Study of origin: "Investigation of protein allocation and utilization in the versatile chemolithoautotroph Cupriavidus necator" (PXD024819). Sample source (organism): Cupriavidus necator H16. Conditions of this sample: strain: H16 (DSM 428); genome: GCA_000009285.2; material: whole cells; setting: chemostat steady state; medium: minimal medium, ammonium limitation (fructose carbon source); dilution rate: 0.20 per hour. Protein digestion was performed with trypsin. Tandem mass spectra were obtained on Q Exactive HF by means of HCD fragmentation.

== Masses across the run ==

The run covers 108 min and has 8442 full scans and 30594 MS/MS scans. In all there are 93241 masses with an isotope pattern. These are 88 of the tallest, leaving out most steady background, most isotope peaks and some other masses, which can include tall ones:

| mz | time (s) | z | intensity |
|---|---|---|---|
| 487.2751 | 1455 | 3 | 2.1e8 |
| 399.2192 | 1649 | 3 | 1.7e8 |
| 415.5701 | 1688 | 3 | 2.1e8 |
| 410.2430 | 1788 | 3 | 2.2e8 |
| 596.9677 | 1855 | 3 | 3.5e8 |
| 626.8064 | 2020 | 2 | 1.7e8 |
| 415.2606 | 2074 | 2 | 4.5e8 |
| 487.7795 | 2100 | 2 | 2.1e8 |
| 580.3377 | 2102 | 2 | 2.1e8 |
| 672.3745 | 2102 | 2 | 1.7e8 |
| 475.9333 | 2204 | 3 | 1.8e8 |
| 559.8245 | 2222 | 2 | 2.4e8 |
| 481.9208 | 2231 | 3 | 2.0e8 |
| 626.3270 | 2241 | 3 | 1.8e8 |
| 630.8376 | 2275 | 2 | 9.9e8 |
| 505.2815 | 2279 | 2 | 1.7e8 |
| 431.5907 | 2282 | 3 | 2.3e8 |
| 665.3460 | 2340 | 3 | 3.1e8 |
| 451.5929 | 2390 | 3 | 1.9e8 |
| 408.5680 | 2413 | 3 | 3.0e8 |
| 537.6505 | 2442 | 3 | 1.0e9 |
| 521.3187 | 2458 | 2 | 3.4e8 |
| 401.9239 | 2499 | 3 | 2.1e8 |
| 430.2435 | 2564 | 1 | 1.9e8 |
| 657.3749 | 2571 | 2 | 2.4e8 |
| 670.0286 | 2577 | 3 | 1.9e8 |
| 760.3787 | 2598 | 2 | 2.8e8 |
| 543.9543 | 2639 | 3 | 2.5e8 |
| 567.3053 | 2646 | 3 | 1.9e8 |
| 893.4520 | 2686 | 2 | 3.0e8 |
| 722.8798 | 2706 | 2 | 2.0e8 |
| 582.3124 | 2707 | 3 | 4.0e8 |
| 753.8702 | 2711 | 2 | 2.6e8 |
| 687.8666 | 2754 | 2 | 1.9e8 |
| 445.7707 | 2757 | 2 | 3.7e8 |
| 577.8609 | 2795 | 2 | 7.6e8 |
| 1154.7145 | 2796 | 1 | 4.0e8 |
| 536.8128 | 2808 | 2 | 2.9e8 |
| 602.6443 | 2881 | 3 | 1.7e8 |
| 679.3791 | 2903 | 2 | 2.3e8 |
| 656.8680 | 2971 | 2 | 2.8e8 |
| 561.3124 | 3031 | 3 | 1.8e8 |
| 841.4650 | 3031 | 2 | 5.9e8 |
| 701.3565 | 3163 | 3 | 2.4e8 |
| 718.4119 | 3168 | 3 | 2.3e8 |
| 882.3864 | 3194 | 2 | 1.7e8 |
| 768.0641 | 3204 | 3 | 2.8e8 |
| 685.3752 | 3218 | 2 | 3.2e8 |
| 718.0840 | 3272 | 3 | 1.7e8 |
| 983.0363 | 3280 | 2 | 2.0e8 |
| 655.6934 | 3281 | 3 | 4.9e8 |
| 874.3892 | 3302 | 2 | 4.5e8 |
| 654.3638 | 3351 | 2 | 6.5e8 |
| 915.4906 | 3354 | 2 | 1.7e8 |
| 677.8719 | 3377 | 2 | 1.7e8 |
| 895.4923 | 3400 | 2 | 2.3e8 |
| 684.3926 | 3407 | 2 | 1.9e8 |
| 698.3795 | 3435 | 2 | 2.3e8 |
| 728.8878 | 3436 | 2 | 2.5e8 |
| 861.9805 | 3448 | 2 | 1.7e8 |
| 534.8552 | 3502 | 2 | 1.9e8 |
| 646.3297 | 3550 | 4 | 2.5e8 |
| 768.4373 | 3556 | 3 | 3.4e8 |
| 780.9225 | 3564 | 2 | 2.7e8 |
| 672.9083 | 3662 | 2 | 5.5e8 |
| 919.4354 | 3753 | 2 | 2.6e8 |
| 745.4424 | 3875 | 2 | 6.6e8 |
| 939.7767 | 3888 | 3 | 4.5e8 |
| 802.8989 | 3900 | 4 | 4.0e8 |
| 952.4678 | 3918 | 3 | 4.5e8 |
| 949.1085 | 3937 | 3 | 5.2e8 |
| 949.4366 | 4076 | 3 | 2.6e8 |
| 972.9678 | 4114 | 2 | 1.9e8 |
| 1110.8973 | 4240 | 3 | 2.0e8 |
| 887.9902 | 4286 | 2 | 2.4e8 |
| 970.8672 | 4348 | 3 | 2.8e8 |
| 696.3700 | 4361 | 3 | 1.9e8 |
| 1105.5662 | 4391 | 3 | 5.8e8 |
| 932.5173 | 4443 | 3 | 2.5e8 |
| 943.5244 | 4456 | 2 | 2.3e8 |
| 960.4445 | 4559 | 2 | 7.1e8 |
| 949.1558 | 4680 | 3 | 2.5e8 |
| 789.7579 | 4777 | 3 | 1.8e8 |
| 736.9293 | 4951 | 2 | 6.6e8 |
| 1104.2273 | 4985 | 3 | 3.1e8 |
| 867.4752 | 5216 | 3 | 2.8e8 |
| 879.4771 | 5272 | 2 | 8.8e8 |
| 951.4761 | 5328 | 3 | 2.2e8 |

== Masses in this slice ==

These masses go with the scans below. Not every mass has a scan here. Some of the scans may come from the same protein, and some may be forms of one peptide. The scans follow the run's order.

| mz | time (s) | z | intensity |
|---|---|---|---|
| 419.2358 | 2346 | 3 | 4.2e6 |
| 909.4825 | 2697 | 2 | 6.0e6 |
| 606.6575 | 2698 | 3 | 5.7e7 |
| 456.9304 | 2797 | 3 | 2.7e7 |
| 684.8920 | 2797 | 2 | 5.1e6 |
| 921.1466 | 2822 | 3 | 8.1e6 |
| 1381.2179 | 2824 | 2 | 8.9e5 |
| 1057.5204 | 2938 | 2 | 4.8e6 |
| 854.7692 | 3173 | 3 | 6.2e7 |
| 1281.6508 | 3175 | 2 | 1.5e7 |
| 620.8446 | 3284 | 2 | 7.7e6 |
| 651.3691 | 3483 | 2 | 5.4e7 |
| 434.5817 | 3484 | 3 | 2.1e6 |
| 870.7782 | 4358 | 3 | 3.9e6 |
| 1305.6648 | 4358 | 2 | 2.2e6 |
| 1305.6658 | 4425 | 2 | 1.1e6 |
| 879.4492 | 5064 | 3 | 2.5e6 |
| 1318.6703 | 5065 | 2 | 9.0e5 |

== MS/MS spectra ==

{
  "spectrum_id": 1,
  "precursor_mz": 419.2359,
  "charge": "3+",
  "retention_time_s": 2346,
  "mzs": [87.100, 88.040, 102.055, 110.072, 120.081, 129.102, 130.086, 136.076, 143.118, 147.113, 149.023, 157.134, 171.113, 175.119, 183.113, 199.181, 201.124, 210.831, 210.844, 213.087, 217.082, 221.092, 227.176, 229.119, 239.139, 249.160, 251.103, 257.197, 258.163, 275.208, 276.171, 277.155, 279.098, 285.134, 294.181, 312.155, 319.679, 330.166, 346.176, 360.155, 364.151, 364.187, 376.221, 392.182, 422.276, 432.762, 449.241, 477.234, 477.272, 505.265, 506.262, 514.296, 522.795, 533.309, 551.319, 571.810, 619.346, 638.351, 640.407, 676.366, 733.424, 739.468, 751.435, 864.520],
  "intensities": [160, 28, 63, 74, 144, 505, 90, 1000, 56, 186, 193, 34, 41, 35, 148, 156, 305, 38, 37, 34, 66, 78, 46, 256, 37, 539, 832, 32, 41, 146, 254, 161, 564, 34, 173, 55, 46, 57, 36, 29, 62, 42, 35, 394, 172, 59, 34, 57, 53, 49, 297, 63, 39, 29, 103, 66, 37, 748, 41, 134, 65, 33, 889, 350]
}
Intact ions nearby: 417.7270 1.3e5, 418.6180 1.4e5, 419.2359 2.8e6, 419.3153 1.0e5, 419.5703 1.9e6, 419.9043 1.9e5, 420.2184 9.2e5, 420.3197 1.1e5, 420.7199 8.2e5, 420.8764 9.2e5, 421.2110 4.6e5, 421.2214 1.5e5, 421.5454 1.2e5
Annotation:
y1 +K	147.113
y2 +K	275.208
y3 +F	422.276
y4 +E	551.319
y5 +S	638.351
y5 2+	319.679
y6 +I	751.435
y6 2+	376.221
y7 +I	864.520
y7 2+	432.762
y8 2+ +Y	514.296
y9 2+ +D	571.810
b2 +ID	229.119
b3 +Y	392.182
b4 +I	505.265
y1-H2O	129.102
y1-NH3	130.086
y2-H2O	257.197
y4-H2O	533.309
y6-H2O	733.424
a2	201.124
a3	364.187
a4	477.272
internal II-CO	199.181
internal SE	217.082
internal II	227.176
internal YI-CO	249.160
internal DY-CO	251.103
internal FK	276.171
internal YI	277.155
internal DY	279.098
internal ISE-H2O	312.155
internal ISE	330.166
internal SEF	364.151
internal ISEF	477.234
imm(D)	88.040
imm(E)	102.055
imm(F)	120.081
imm(Y)	136.076
Rank 1: IDYIISEFKK
Estimated probability: 99%
Next best: none

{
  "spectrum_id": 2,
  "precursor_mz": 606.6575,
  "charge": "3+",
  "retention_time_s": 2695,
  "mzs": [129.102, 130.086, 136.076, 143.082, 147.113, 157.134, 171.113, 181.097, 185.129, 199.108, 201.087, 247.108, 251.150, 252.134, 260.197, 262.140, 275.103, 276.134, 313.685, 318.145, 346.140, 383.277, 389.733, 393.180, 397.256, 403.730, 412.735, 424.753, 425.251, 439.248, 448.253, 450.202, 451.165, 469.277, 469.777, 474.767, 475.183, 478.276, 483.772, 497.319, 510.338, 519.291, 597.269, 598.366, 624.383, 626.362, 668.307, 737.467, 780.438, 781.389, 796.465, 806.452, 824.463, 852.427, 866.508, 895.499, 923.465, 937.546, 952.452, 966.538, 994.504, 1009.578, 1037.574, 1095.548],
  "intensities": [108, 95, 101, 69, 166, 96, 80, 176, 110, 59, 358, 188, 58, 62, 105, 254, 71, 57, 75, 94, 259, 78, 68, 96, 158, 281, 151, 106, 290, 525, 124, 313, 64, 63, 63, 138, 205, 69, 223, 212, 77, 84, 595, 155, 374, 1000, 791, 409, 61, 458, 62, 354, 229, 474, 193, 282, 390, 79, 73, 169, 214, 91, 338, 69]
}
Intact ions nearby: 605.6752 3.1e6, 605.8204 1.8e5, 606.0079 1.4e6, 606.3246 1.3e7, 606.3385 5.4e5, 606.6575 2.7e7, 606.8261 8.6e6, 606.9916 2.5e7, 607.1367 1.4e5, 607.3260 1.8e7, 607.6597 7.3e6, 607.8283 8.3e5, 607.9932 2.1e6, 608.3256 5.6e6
Annotation:
y1 +K	147.113
y2 +D	262.140
y3 +M	393.180
y4 +G	450.202
y5 +F	597.269
y6 +A	668.307
y7 +L	781.389
y8 +A	852.427
y9 +A	923.465
y10 +A	994.504
y11 +T	1095.548
b3 +RII	383.277
b4 +N	497.319
b5 +E	626.362
b5 2+	313.685
b7 +PT	824.463
b7 2+	412.735
b8 +A	895.499
b8 2+	448.253
b9 +A	966.538
b9 2+	483.772
b10 +A	1037.574
b10 2+	519.291
y1-H2O	129.102
y1-NH3	130.086
b7-H2O	806.452
b7-H2O 2+	403.730
b8-H2O 2+	439.248
b9-H2O 2+	474.767
a5	598.366
a7	796.465
a10	1009.578
internal AA	143.082
internal AL-CO	157.134
internal PT-CO	171.113
internal PT-H2O	181.097
internal AL	185.129
internal PT	199.108
internal AFG	276.134
internal FGMD	451.165
Rank 1: RIINEPTAAALAFGMDK
Estimated probability: 99%
Next best: none

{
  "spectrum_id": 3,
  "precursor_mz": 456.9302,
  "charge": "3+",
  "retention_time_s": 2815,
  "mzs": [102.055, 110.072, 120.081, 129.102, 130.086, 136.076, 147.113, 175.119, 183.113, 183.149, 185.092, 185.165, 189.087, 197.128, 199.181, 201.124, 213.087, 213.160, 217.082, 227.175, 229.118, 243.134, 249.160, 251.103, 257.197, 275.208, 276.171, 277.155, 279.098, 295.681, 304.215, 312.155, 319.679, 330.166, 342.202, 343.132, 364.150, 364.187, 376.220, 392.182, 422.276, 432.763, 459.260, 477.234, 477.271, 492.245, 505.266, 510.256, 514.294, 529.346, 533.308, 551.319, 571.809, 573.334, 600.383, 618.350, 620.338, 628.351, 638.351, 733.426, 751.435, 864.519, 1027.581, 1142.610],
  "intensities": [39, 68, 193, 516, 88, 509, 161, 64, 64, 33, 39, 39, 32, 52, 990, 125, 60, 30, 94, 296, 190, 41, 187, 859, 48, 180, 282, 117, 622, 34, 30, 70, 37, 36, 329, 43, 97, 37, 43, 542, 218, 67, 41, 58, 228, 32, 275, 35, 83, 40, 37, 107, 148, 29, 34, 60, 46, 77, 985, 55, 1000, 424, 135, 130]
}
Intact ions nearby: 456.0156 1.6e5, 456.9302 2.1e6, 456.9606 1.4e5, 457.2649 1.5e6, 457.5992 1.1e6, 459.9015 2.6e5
Compared with scan 1, this peptide measures about 113.08 Da heavier. The peaks in common include scan 1's y5, y5 2+, y6, y6 2+, y7, y7 2+, y8 2+ and y9 2+. Shifted by that mass: that scan's b2 to 342.202 (b3 here), b3 to 505.266 (b4 here), b4 to 618.350 (b5 here).
Annotation:
y1 +K	147.113
y2 +K	275.208
y3 +F	422.276
y4 +E	551.319
y5 +S	638.351
y5 2+	319.679
y6 +I	751.435
y6 2+	376.220
y7 +I	864.519
y7 2+	432.763
y8 +Y	1027.581
y8 2+	514.294
y9 +D	1142.610
y9 2+	571.809
y10 2+ +I	628.351
b2 +II	227.175
b3 +D	342.202
b4 +Y	505.266
b5 +I	618.350
y1-H2O	129.102
y1-NH3	130.086
y2-H2O	257.197
y4-H2O	533.308
y5-H2O	620.338
y6-H2O	733.426
a2	199.181
a4	477.271
internal IS-H2O	183.113
internal SE-CO	189.087
internal IS	201.124
internal SE	217.082
internal ID	229.118
internal YI-CO	249.160
internal DY-CO	251.103
internal FK	276.171
internal YI	277.155
internal DY	279.098
internal ISE-H2O	312.155
internal ISE	330.166
internal SEF	364.150
internal IDY	392.182
internal ISEF	477.234
internal SEFK	492.245
imm(E)	102.055
imm(F)	120.081
imm(Y)	136.076
Rank 1: IIDYIISEFKK
Estimated probability: 99%
Next best: none

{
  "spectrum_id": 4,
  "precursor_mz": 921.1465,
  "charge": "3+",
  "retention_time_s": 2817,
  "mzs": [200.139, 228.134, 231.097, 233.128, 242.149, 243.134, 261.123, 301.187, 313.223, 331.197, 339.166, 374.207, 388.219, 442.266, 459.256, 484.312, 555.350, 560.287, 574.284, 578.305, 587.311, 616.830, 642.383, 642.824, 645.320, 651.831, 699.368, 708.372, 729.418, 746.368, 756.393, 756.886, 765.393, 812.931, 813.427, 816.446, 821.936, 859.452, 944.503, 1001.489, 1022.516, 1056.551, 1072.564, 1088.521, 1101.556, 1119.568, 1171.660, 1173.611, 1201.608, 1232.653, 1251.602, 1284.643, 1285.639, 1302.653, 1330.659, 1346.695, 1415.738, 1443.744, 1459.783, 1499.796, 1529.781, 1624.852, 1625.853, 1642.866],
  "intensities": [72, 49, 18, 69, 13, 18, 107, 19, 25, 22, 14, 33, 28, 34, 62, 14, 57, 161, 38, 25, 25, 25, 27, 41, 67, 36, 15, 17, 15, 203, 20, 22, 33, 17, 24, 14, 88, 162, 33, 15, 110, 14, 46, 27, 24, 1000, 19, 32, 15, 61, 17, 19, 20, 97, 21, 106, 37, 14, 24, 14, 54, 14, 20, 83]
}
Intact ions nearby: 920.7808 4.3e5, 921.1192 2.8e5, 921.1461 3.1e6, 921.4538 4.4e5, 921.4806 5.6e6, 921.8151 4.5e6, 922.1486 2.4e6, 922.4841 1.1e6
Annotation:
y3 +GPK	301.187
y4 +S	388.219
y5 +A	459.256
y6 +D	574.284
y7 +A	645.320
y8 +T	746.368
y9 +I	859.452
y10 +Y	1022.516
y11 +P	1119.568
y11 2+	560.287
y12 +L	1232.653
y12 2+	616.830
y13 +N	1346.695
y14 +I	1459.783
b2 +AK	200.139
b3 +I	313.223
b4 +E	442.266
b5 +L	555.350
b6 +S	642.383
b7 +S	729.418
b8 +S	816.446
b9 +Q	944.503
b10 +Q	1072.564
b11 +T	1173.611
b11 2+	587.311
b12 +E	1302.653
b12 2+	651.831
b13 +I	1415.738
b13 2+	708.372
b14 +N	1529.781
b14 2+	765.393
b15 +L	1642.866
b15 2+	821.936
y11-H2O	1101.556
b11-H2O 2+	578.305
b12-H2O	1284.643
b12-H2O 2+	642.824
b13-H2O 2+	699.368
b14-H2O 2+	756.393
b14-NH3 2+	756.886
b15-H2O	1624.852
b15-NH3	1625.853
b15-H2O 2+	812.931
b15-NH3 2+	813.427
internal IN	228.134
internal TE	231.097
internal PY-CO	233.128
internal IE	243.134
internal PY	261.123
internal LPY	374.207
internal KIEL	484.312
b12-H2O iso1	1285.639
Rank 1: AKIELSSSQQTEINLPYITADASGPK
Estimated probability: 99%
Next best: none

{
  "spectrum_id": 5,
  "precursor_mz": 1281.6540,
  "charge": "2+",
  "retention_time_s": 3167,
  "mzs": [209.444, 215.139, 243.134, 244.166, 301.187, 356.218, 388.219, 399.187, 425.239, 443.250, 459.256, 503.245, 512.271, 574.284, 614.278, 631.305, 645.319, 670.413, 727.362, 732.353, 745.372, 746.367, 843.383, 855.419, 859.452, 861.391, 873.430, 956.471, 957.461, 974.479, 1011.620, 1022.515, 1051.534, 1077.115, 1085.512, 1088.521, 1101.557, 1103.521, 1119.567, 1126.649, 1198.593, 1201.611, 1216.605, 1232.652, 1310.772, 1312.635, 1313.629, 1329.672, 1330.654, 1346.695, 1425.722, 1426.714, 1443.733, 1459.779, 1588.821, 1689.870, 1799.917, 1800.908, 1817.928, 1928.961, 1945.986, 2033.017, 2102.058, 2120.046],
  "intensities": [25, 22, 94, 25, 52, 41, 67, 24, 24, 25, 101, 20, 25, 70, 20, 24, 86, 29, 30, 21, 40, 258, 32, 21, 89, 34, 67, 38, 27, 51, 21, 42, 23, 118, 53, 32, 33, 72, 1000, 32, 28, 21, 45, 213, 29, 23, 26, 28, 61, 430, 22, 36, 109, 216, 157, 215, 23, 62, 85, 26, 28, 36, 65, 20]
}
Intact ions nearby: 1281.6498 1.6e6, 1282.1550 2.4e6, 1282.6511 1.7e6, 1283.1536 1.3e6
Compared with scan 4, the neutral mass is about 199.12 Da lighter. Recurring here: that scan's y7, y8, y9, y10, y11, y12, y13 and y14. Moved by the same mass: scan 4's b5 to 356.218 (b3 here), b6 to 443.250 (b4 here), b9 to 745.372 (b7 here), b10 to 873.430 (b8 here), b11 to 974.479 (b9 here).
Annotation:
y2 +PK	244.166
y3 +G	301.187
y4 +S	388.219
y5 +A	459.256
y6 +D	574.284
y7 +A	645.319
y8 +T	746.367
y9 +I	859.452
y10 +Y	1022.515
y11 +P	1119.567
y12 +L	1232.652
y13 +N	1346.695
y14 +I	1459.779
y15 +E	1588.821
y16 +T	1689.870
y17 +Q	1817.928
y18 +Q	1945.986
y19 +S	2033.017
y20 +S	2120.046
b2 +IE	243.134
b3 +L	356.218
b4 +S	443.250
b7 +SSQ	745.372
b8 +Q	873.430
b9 +T	974.479
b10 +E	1103.521
b11 +I	1216.605
b12 +N	1330.654
b13 +L	1443.733
y11-H2O	1101.557
y13-NH3	1329.672
y17-NH3	1800.908
y18-NH3	1928.961
b4-H2O	425.239
b5-H2O	512.271
b7-H2O	727.362
b8-H2O	855.419
b9-H2O	956.471
b9-NH3	957.461
b10-H2O	1085.512
b11-H2O	1198.593
b12-H2O	1312.635
b12-NH3	1313.629
b13-H2O	1425.722
b13-NH3	1426.714
b16-NH3	1799.917
a2	215.139
Rank 1: IELSSSQQTEINLPYITADASGPK
Estimated probability: 99%
Next best: none

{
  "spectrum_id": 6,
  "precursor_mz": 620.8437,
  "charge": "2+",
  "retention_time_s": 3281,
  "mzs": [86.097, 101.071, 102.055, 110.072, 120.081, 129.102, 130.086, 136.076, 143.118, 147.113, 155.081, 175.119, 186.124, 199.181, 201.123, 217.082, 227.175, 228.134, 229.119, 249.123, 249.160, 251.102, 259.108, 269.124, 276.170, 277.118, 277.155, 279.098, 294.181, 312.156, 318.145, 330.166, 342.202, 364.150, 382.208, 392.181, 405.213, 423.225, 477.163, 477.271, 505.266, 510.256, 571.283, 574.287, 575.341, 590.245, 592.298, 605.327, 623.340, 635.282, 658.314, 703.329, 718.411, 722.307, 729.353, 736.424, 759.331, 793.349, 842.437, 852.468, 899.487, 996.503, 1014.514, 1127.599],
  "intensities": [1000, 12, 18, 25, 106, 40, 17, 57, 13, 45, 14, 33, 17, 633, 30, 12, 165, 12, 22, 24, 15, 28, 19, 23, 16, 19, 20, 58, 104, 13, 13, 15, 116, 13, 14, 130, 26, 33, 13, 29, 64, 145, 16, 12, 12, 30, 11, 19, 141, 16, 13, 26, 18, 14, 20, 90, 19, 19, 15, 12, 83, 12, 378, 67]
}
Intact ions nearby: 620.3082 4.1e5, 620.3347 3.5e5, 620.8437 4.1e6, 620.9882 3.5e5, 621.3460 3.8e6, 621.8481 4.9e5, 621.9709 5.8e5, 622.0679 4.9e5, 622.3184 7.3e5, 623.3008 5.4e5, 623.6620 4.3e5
Compared with scan 3, this peptide measures about 128.10 Da lighter. Recurring here: scan 3's b2, b3, b4 and y1. Shifted by that mass: that scan's y3 to 294.181 (y2 here), y4 to 423.225 (y3 here), y5 to 510.256 (y4 here), y6 to 623.340 (y5 here), y7 to 736.424 (y6 here).
Annotation:
y1 +K	147.113
y2 +F	294.181
y3 +E	423.225
y4 +S	510.256
y5 +I	623.340
y6 +I	736.424
y7 +Y	899.487
y8 +D	1014.514
y9 +I	1127.599
b2 +II	227.175
b3 +D	342.202
b4 +Y	505.266
y1-H2O	129.102
y1-NH3	130.086
y2-H2O	276.170
y2-NH3	277.155
y3-H2O	405.213
y5-H2O	605.327
y6-H2O	718.411
y8-H2O	996.503
a2	199.181
a4	477.271
internal IS	201.123
internal SE	217.082
internal ID	229.119
internal EF-CO	249.123
internal DY-CO	251.102
internal EF-H2O	259.108
internal EF	277.118
internal DY	279.098
internal ISE-H2O	312.156
internal ISE	330.166
internal SEF	364.150
internal IDY	392.181
imm(L/I)	86.097
imm(E)	102.055
imm(F)	120.081
imm(Y)	136.076
Rank 1: IIDYIISEFK
Estimated probability: 99%
Next best: none

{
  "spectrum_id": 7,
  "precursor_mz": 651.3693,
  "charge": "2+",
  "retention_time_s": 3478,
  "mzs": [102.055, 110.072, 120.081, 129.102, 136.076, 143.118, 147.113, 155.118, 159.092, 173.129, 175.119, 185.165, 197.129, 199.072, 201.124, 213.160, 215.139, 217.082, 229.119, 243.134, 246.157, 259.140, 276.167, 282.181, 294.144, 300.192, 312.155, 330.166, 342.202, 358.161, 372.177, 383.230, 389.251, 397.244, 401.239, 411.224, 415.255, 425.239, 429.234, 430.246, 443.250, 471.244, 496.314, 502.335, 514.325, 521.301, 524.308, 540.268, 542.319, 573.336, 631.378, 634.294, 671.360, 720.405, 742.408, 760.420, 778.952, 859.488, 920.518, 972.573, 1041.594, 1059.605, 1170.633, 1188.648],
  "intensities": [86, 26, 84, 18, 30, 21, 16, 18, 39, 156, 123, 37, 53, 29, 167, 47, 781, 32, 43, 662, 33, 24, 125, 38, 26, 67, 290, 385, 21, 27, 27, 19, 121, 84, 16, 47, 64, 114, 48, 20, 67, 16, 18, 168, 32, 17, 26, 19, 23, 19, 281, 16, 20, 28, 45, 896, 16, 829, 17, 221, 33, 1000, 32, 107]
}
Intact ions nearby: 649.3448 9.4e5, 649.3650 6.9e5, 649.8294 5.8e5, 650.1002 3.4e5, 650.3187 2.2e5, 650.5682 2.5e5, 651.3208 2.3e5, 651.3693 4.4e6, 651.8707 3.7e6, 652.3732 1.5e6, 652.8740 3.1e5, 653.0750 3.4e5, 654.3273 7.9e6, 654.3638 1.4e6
Annotation:
y1 +R	175.119
y2 +T	276.167
y3 +I	389.251
y4 +L	502.335
y5 +E	631.378
y6 +E	760.420
y7 +V	859.488
y7 2+	430.246
y8 +L	972.573
y9 +S	1059.605
y10 +E	1188.648
b2 +LE	243.134
b3 +S	330.166
b4 +L	443.250
b5 +V	542.319
b6 +E	671.360
y2-NH3	259.140
y6-H2O	742.408
y9-H2O	1041.594
y9-H2O 2+	521.301
y10-H2O	1170.633
b3-H2O	312.155
b4-H2O	425.239
b5-H2O	524.308
a2	215.139
a4	415.255
a5	514.325
internal SL-CO	173.129
internal LV-CO	185.165
internal ES-H2O	199.072
internal SL	201.124
internal LV	213.160
internal ES	217.082
internal VE	229.119
internal SLV-H2O	282.181
internal SLV	300.192
internal LVE	342.202
internal VEE	358.161
internal EEL	372.177
internal ESLV	429.234
internal LVEE	471.244
imm(E)	102.055
Rank 1: LESLVEELITR
Estimated probability: 99%
Next best: none

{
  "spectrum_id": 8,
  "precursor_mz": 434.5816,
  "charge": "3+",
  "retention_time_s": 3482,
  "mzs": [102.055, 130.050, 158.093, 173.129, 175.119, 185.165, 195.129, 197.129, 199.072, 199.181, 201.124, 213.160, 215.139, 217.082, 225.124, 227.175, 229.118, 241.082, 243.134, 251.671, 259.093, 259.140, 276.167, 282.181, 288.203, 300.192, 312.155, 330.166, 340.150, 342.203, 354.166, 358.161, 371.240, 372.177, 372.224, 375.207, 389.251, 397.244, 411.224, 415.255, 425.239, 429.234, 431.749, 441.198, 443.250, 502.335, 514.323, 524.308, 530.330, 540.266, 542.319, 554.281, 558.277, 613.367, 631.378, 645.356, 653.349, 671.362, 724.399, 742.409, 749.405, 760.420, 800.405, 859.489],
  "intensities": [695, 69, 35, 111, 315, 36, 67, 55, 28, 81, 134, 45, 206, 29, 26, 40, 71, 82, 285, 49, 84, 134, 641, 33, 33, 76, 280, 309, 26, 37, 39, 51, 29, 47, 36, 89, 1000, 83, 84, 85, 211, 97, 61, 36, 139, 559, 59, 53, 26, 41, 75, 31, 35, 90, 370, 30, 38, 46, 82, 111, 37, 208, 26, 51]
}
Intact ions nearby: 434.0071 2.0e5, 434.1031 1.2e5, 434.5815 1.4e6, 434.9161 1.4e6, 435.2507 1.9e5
Same neutral mass as scan 7, in a different charge state and at about the same time. Recurring here: that scan's b6, y1, y2, y3, y4, y5, y6 and y7.
Annotation:
y1 +R	175.119
y2 +T	276.167
y3 +I	389.251
y3 2+	195.129
y4 +L	502.335
y4 2+	251.671
y5 +E	631.378
y6 +E	760.420
y7 +V	859.489
b2 +LE	243.134
b3 +S	330.166
b4 +L	443.250
b5 +V	542.319
b6 +E	671.362
b7 +E	800.405
y1-NH3	158.093
y2-NH3	259.140
y3-H2O	371.240
y3-NH3	372.224
y5-H2O	613.367
y6-H2O	742.409
b2-H2O	225.124
b3-H2O	312.155
b4-H2O	425.239
b5-H2O	524.308
b6-H2O	653.349
a2	215.139
a4	415.255
a5	514.323
internal SL-CO	173.129
internal LV-CO	185.165
internal ES-H2O	199.072
internal LI-CO	199.181
internal SL	201.124
internal LV	213.160
internal ES	217.082
internal LI	227.175
internal VE	229.118
internal EE-H2O	241.082
internal EE	259.093
internal SLV-H2O	282.181
internal SLV	300.192
internal VEE-H2O	340.150
internal LVE	342.203
internal EEL-H2O	354.166
internal VEE	358.161
internal EEL	372.177
internal ESLV	429.234
imm(E)	102.055
Rank 1: LESLVEELITR
Estimated probability: 98%
Next best: none

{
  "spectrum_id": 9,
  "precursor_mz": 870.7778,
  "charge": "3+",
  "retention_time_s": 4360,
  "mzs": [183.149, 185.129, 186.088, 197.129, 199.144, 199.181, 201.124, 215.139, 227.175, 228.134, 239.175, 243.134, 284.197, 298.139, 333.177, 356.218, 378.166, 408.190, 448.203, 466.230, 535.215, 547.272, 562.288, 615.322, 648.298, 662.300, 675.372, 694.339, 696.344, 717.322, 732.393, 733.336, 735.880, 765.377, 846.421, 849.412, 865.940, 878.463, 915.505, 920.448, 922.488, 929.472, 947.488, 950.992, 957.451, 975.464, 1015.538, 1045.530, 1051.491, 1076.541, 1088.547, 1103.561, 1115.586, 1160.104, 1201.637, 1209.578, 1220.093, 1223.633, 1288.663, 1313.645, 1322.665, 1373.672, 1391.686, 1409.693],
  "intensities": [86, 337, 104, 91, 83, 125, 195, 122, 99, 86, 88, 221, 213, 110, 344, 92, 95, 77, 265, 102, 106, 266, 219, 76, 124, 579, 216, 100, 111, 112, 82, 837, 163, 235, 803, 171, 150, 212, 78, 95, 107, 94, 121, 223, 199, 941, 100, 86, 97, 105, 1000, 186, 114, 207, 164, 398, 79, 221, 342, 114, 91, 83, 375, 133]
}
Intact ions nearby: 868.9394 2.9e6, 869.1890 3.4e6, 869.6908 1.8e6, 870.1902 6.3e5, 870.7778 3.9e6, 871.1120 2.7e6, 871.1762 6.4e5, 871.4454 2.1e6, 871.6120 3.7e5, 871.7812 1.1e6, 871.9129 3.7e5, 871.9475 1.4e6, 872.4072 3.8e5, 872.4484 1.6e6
Annotation:
y3 +GEK	333.177
y4 +D	448.203
y5 +V	547.272
y6 +D	662.300
y7 +A	733.336
y9 +EI	975.464
y10 +I	1088.547
y11 +I	1201.637
y12 +S	1288.663
b2 +IA	185.129
b3 +V	284.197
b5 +YD	562.288
b6 +L	675.372
b7 +G	732.393
b10 +GGT	947.488
b12 +FD	1209.578
b13 +I	1322.665
b14 +S	1409.693
y9-H2O	957.451
b10-H2O	929.472
b11-H2O	1076.541
b14-H2O	1391.686
internal II-CO	199.181
internal IS	201.124
internal IE-CO	215.139
internal II	227.175
internal LGG	228.134
internal IE	243.134
internal IIE	356.218
internal VYD	378.166
Rank 1: IAVYDLGGGTFDISIIEIADVDGEK
Estimated probability: 99%
Next best: none

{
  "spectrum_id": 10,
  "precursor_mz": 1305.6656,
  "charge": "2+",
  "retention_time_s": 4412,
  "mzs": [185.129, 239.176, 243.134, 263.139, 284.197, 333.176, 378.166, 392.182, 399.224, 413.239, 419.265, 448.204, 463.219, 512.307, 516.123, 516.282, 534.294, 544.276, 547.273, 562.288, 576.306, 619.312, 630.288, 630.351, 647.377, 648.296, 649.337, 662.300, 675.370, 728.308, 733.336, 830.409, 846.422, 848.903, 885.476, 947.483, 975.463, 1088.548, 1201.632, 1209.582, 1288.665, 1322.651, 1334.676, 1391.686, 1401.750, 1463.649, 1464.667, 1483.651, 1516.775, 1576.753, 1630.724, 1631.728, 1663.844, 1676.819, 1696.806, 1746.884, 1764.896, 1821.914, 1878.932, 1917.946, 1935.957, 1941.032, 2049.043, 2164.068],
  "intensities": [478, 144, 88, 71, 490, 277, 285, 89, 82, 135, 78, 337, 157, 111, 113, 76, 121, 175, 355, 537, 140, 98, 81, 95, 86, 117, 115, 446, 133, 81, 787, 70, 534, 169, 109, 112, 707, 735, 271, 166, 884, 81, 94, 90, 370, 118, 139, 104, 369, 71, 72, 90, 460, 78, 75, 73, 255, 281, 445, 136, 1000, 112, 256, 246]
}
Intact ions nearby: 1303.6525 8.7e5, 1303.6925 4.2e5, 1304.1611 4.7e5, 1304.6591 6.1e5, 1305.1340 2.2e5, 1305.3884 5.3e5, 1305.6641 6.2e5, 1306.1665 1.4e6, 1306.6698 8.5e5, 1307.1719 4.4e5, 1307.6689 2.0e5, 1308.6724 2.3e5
The same neutral mass as scan 9, at another charge. The peaks in common include scan 9's y4, y5, y6, y7, y9, y10, y11 and y12.
Annotation:
y3 +GEK	333.176
y4 +D	448.204
y5 +V	547.273
y6 +D	662.300
y7 +A	733.336
y9 +EI	975.463
y10 +I	1088.548
y11 +I	1201.632
y12 +S	1288.665
y13 +I	1401.750
y14 +D	1516.775
y15 +F	1663.844
y17 +GT	1821.914
y18 +G	1878.932
y19 +G	1935.957
y20 +L	2049.043
y21 +D	2164.068
b2 +IA	185.129
b3 +V	284.197
b5 +YD	562.288
b6 +L	675.370
b10	947.483
b12 +FD	1209.582
b17	1764.896
y19-H2O	1917.946
b5-H2O	544.276
b14-H2O	1391.686
b17-H2O	1746.884
a5	534.294
a6	647.377
internal IE	243.134
internal VY	263.139
internal VYD	378.166
internal YDL	392.182
internal IADV	399.224
internal FDIS	463.219
Rank 1: IAVYDLGGGTFDISIIEIADVDGEK
Estimated probability: 99%
Next best: none

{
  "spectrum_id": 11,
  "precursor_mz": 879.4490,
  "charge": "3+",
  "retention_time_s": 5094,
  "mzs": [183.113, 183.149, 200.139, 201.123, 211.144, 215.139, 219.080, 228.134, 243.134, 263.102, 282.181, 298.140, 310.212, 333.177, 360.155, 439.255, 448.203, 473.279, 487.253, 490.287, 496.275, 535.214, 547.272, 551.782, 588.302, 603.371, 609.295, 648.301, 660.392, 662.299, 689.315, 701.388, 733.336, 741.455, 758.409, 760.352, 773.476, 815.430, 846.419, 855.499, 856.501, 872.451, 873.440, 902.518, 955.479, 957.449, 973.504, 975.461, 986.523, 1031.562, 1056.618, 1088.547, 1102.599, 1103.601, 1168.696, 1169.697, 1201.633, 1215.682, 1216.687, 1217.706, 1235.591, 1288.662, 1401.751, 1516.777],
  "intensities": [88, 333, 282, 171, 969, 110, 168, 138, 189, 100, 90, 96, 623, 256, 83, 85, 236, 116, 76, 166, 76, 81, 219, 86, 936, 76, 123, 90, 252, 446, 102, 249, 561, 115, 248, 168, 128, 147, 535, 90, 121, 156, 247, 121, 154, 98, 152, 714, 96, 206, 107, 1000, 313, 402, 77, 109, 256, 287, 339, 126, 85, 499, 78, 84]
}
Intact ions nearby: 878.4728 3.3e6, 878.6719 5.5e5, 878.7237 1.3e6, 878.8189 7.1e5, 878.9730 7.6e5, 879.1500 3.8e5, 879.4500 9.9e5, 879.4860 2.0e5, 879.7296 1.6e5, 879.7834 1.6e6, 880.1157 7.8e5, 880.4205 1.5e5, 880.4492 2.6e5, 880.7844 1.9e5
Against scan 10, this peptide measures about 26.01 Da heavier. The peaks in common include that scan's y6, y7, y9, y10, y11, y12, y13 and y14. Moved by the same mass: scan 10's b2 to 211.144, b3 to 310.212, b5 to 588.302, b6 to 701.388, b10 to 973.504.
Annotation:
y3 +GEK	333.177
y4 +D	448.203
y5 +V	547.272
y6 +D	662.299
y7 +A	733.336
y8 +I	846.419
y9 +E	975.461
y10 +I	1088.547
y11 +I	1201.633
y12 +S	1288.662
y13 +I	1401.751
y14 +D	1516.777
b2 +[Delta:H(2)C(2)]-IA	211.144
b3 +V	310.212
b4 +Y	473.279
b5 +D	588.302
b6 +L	701.388
b7 +G	758.409
b8 +G	815.430
b9 +G	872.451
b10 +T	973.504
b12 +FD	1235.591
y9-H2O	957.449
a2	183.149
precursor-H2O 3+	873.440
internal IS-H2O	183.113
internal IS	201.123
internal IE-CO	215.139
internal LGG	228.134
internal IE	243.134
internal FD	263.102
Rank 1: [Delta:H(2)C(2)]-IAVYDLGGGTFDISIIEIADVDGEK
Estimated probability: 90%
Next best: none

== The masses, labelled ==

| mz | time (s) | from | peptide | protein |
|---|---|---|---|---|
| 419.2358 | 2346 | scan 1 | IDYIISEFKK | dnaK |
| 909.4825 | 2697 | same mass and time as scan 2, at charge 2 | RIINEPTAAALAFGMDK | dnaK |
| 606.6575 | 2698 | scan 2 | RIINEPTAAALAFGMDK | dnaK |
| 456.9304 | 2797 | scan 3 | IIDYIISEFKK | dnaK |
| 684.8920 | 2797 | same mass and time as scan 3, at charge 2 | IIDYIISEFKK | dnaK |
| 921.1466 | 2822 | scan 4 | AKIELSSSQQTEINLPYITADASGPK | dnaK |
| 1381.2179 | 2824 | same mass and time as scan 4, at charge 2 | AKIELSSSQQTEINLPYITADASGPK | dnaK |
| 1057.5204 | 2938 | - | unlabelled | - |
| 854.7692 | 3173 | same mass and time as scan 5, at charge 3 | IELSSSQQTEINLPYITADASGPK | dnaK |
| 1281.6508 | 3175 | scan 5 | IELSSSQQTEINLPYITADASGPK | dnaK |
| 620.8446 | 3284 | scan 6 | IIDYIISEFK | dnaK |
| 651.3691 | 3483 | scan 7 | LESLVEELITR | dnaK |
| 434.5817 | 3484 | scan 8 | LESLVEELITR | dnaK |
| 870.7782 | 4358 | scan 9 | IAVYDLGGGTFDISIIEIADVDGEK | dnaK |
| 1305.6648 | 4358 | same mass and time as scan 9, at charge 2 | IAVYDLGGGTFDISIIEIADVDGEK | dnaK |
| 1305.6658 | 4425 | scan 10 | IAVYDLGGGTFDISIIEIADVDGEK | dnaK |
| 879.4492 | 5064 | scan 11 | [Delta:H(2)C(2)]-IAVYDLGGGTFDISIIEIADVDGEK | dnaK |
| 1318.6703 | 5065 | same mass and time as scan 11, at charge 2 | [Delta:H(2)C(2)]-IAVYDLGGGTFDISIIEIADVDGEK | dnaK |

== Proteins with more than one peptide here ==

- Scans 1, 2, 3, 4, 5, 6, 7, 8, 9, 10 and 11: 8 peptides of Chaperone protein DnaK (dnaK, Q0K757). These scans cover residues 167-183, 191-215, 237-247, 270-295 and 306-316 of its 650 residues.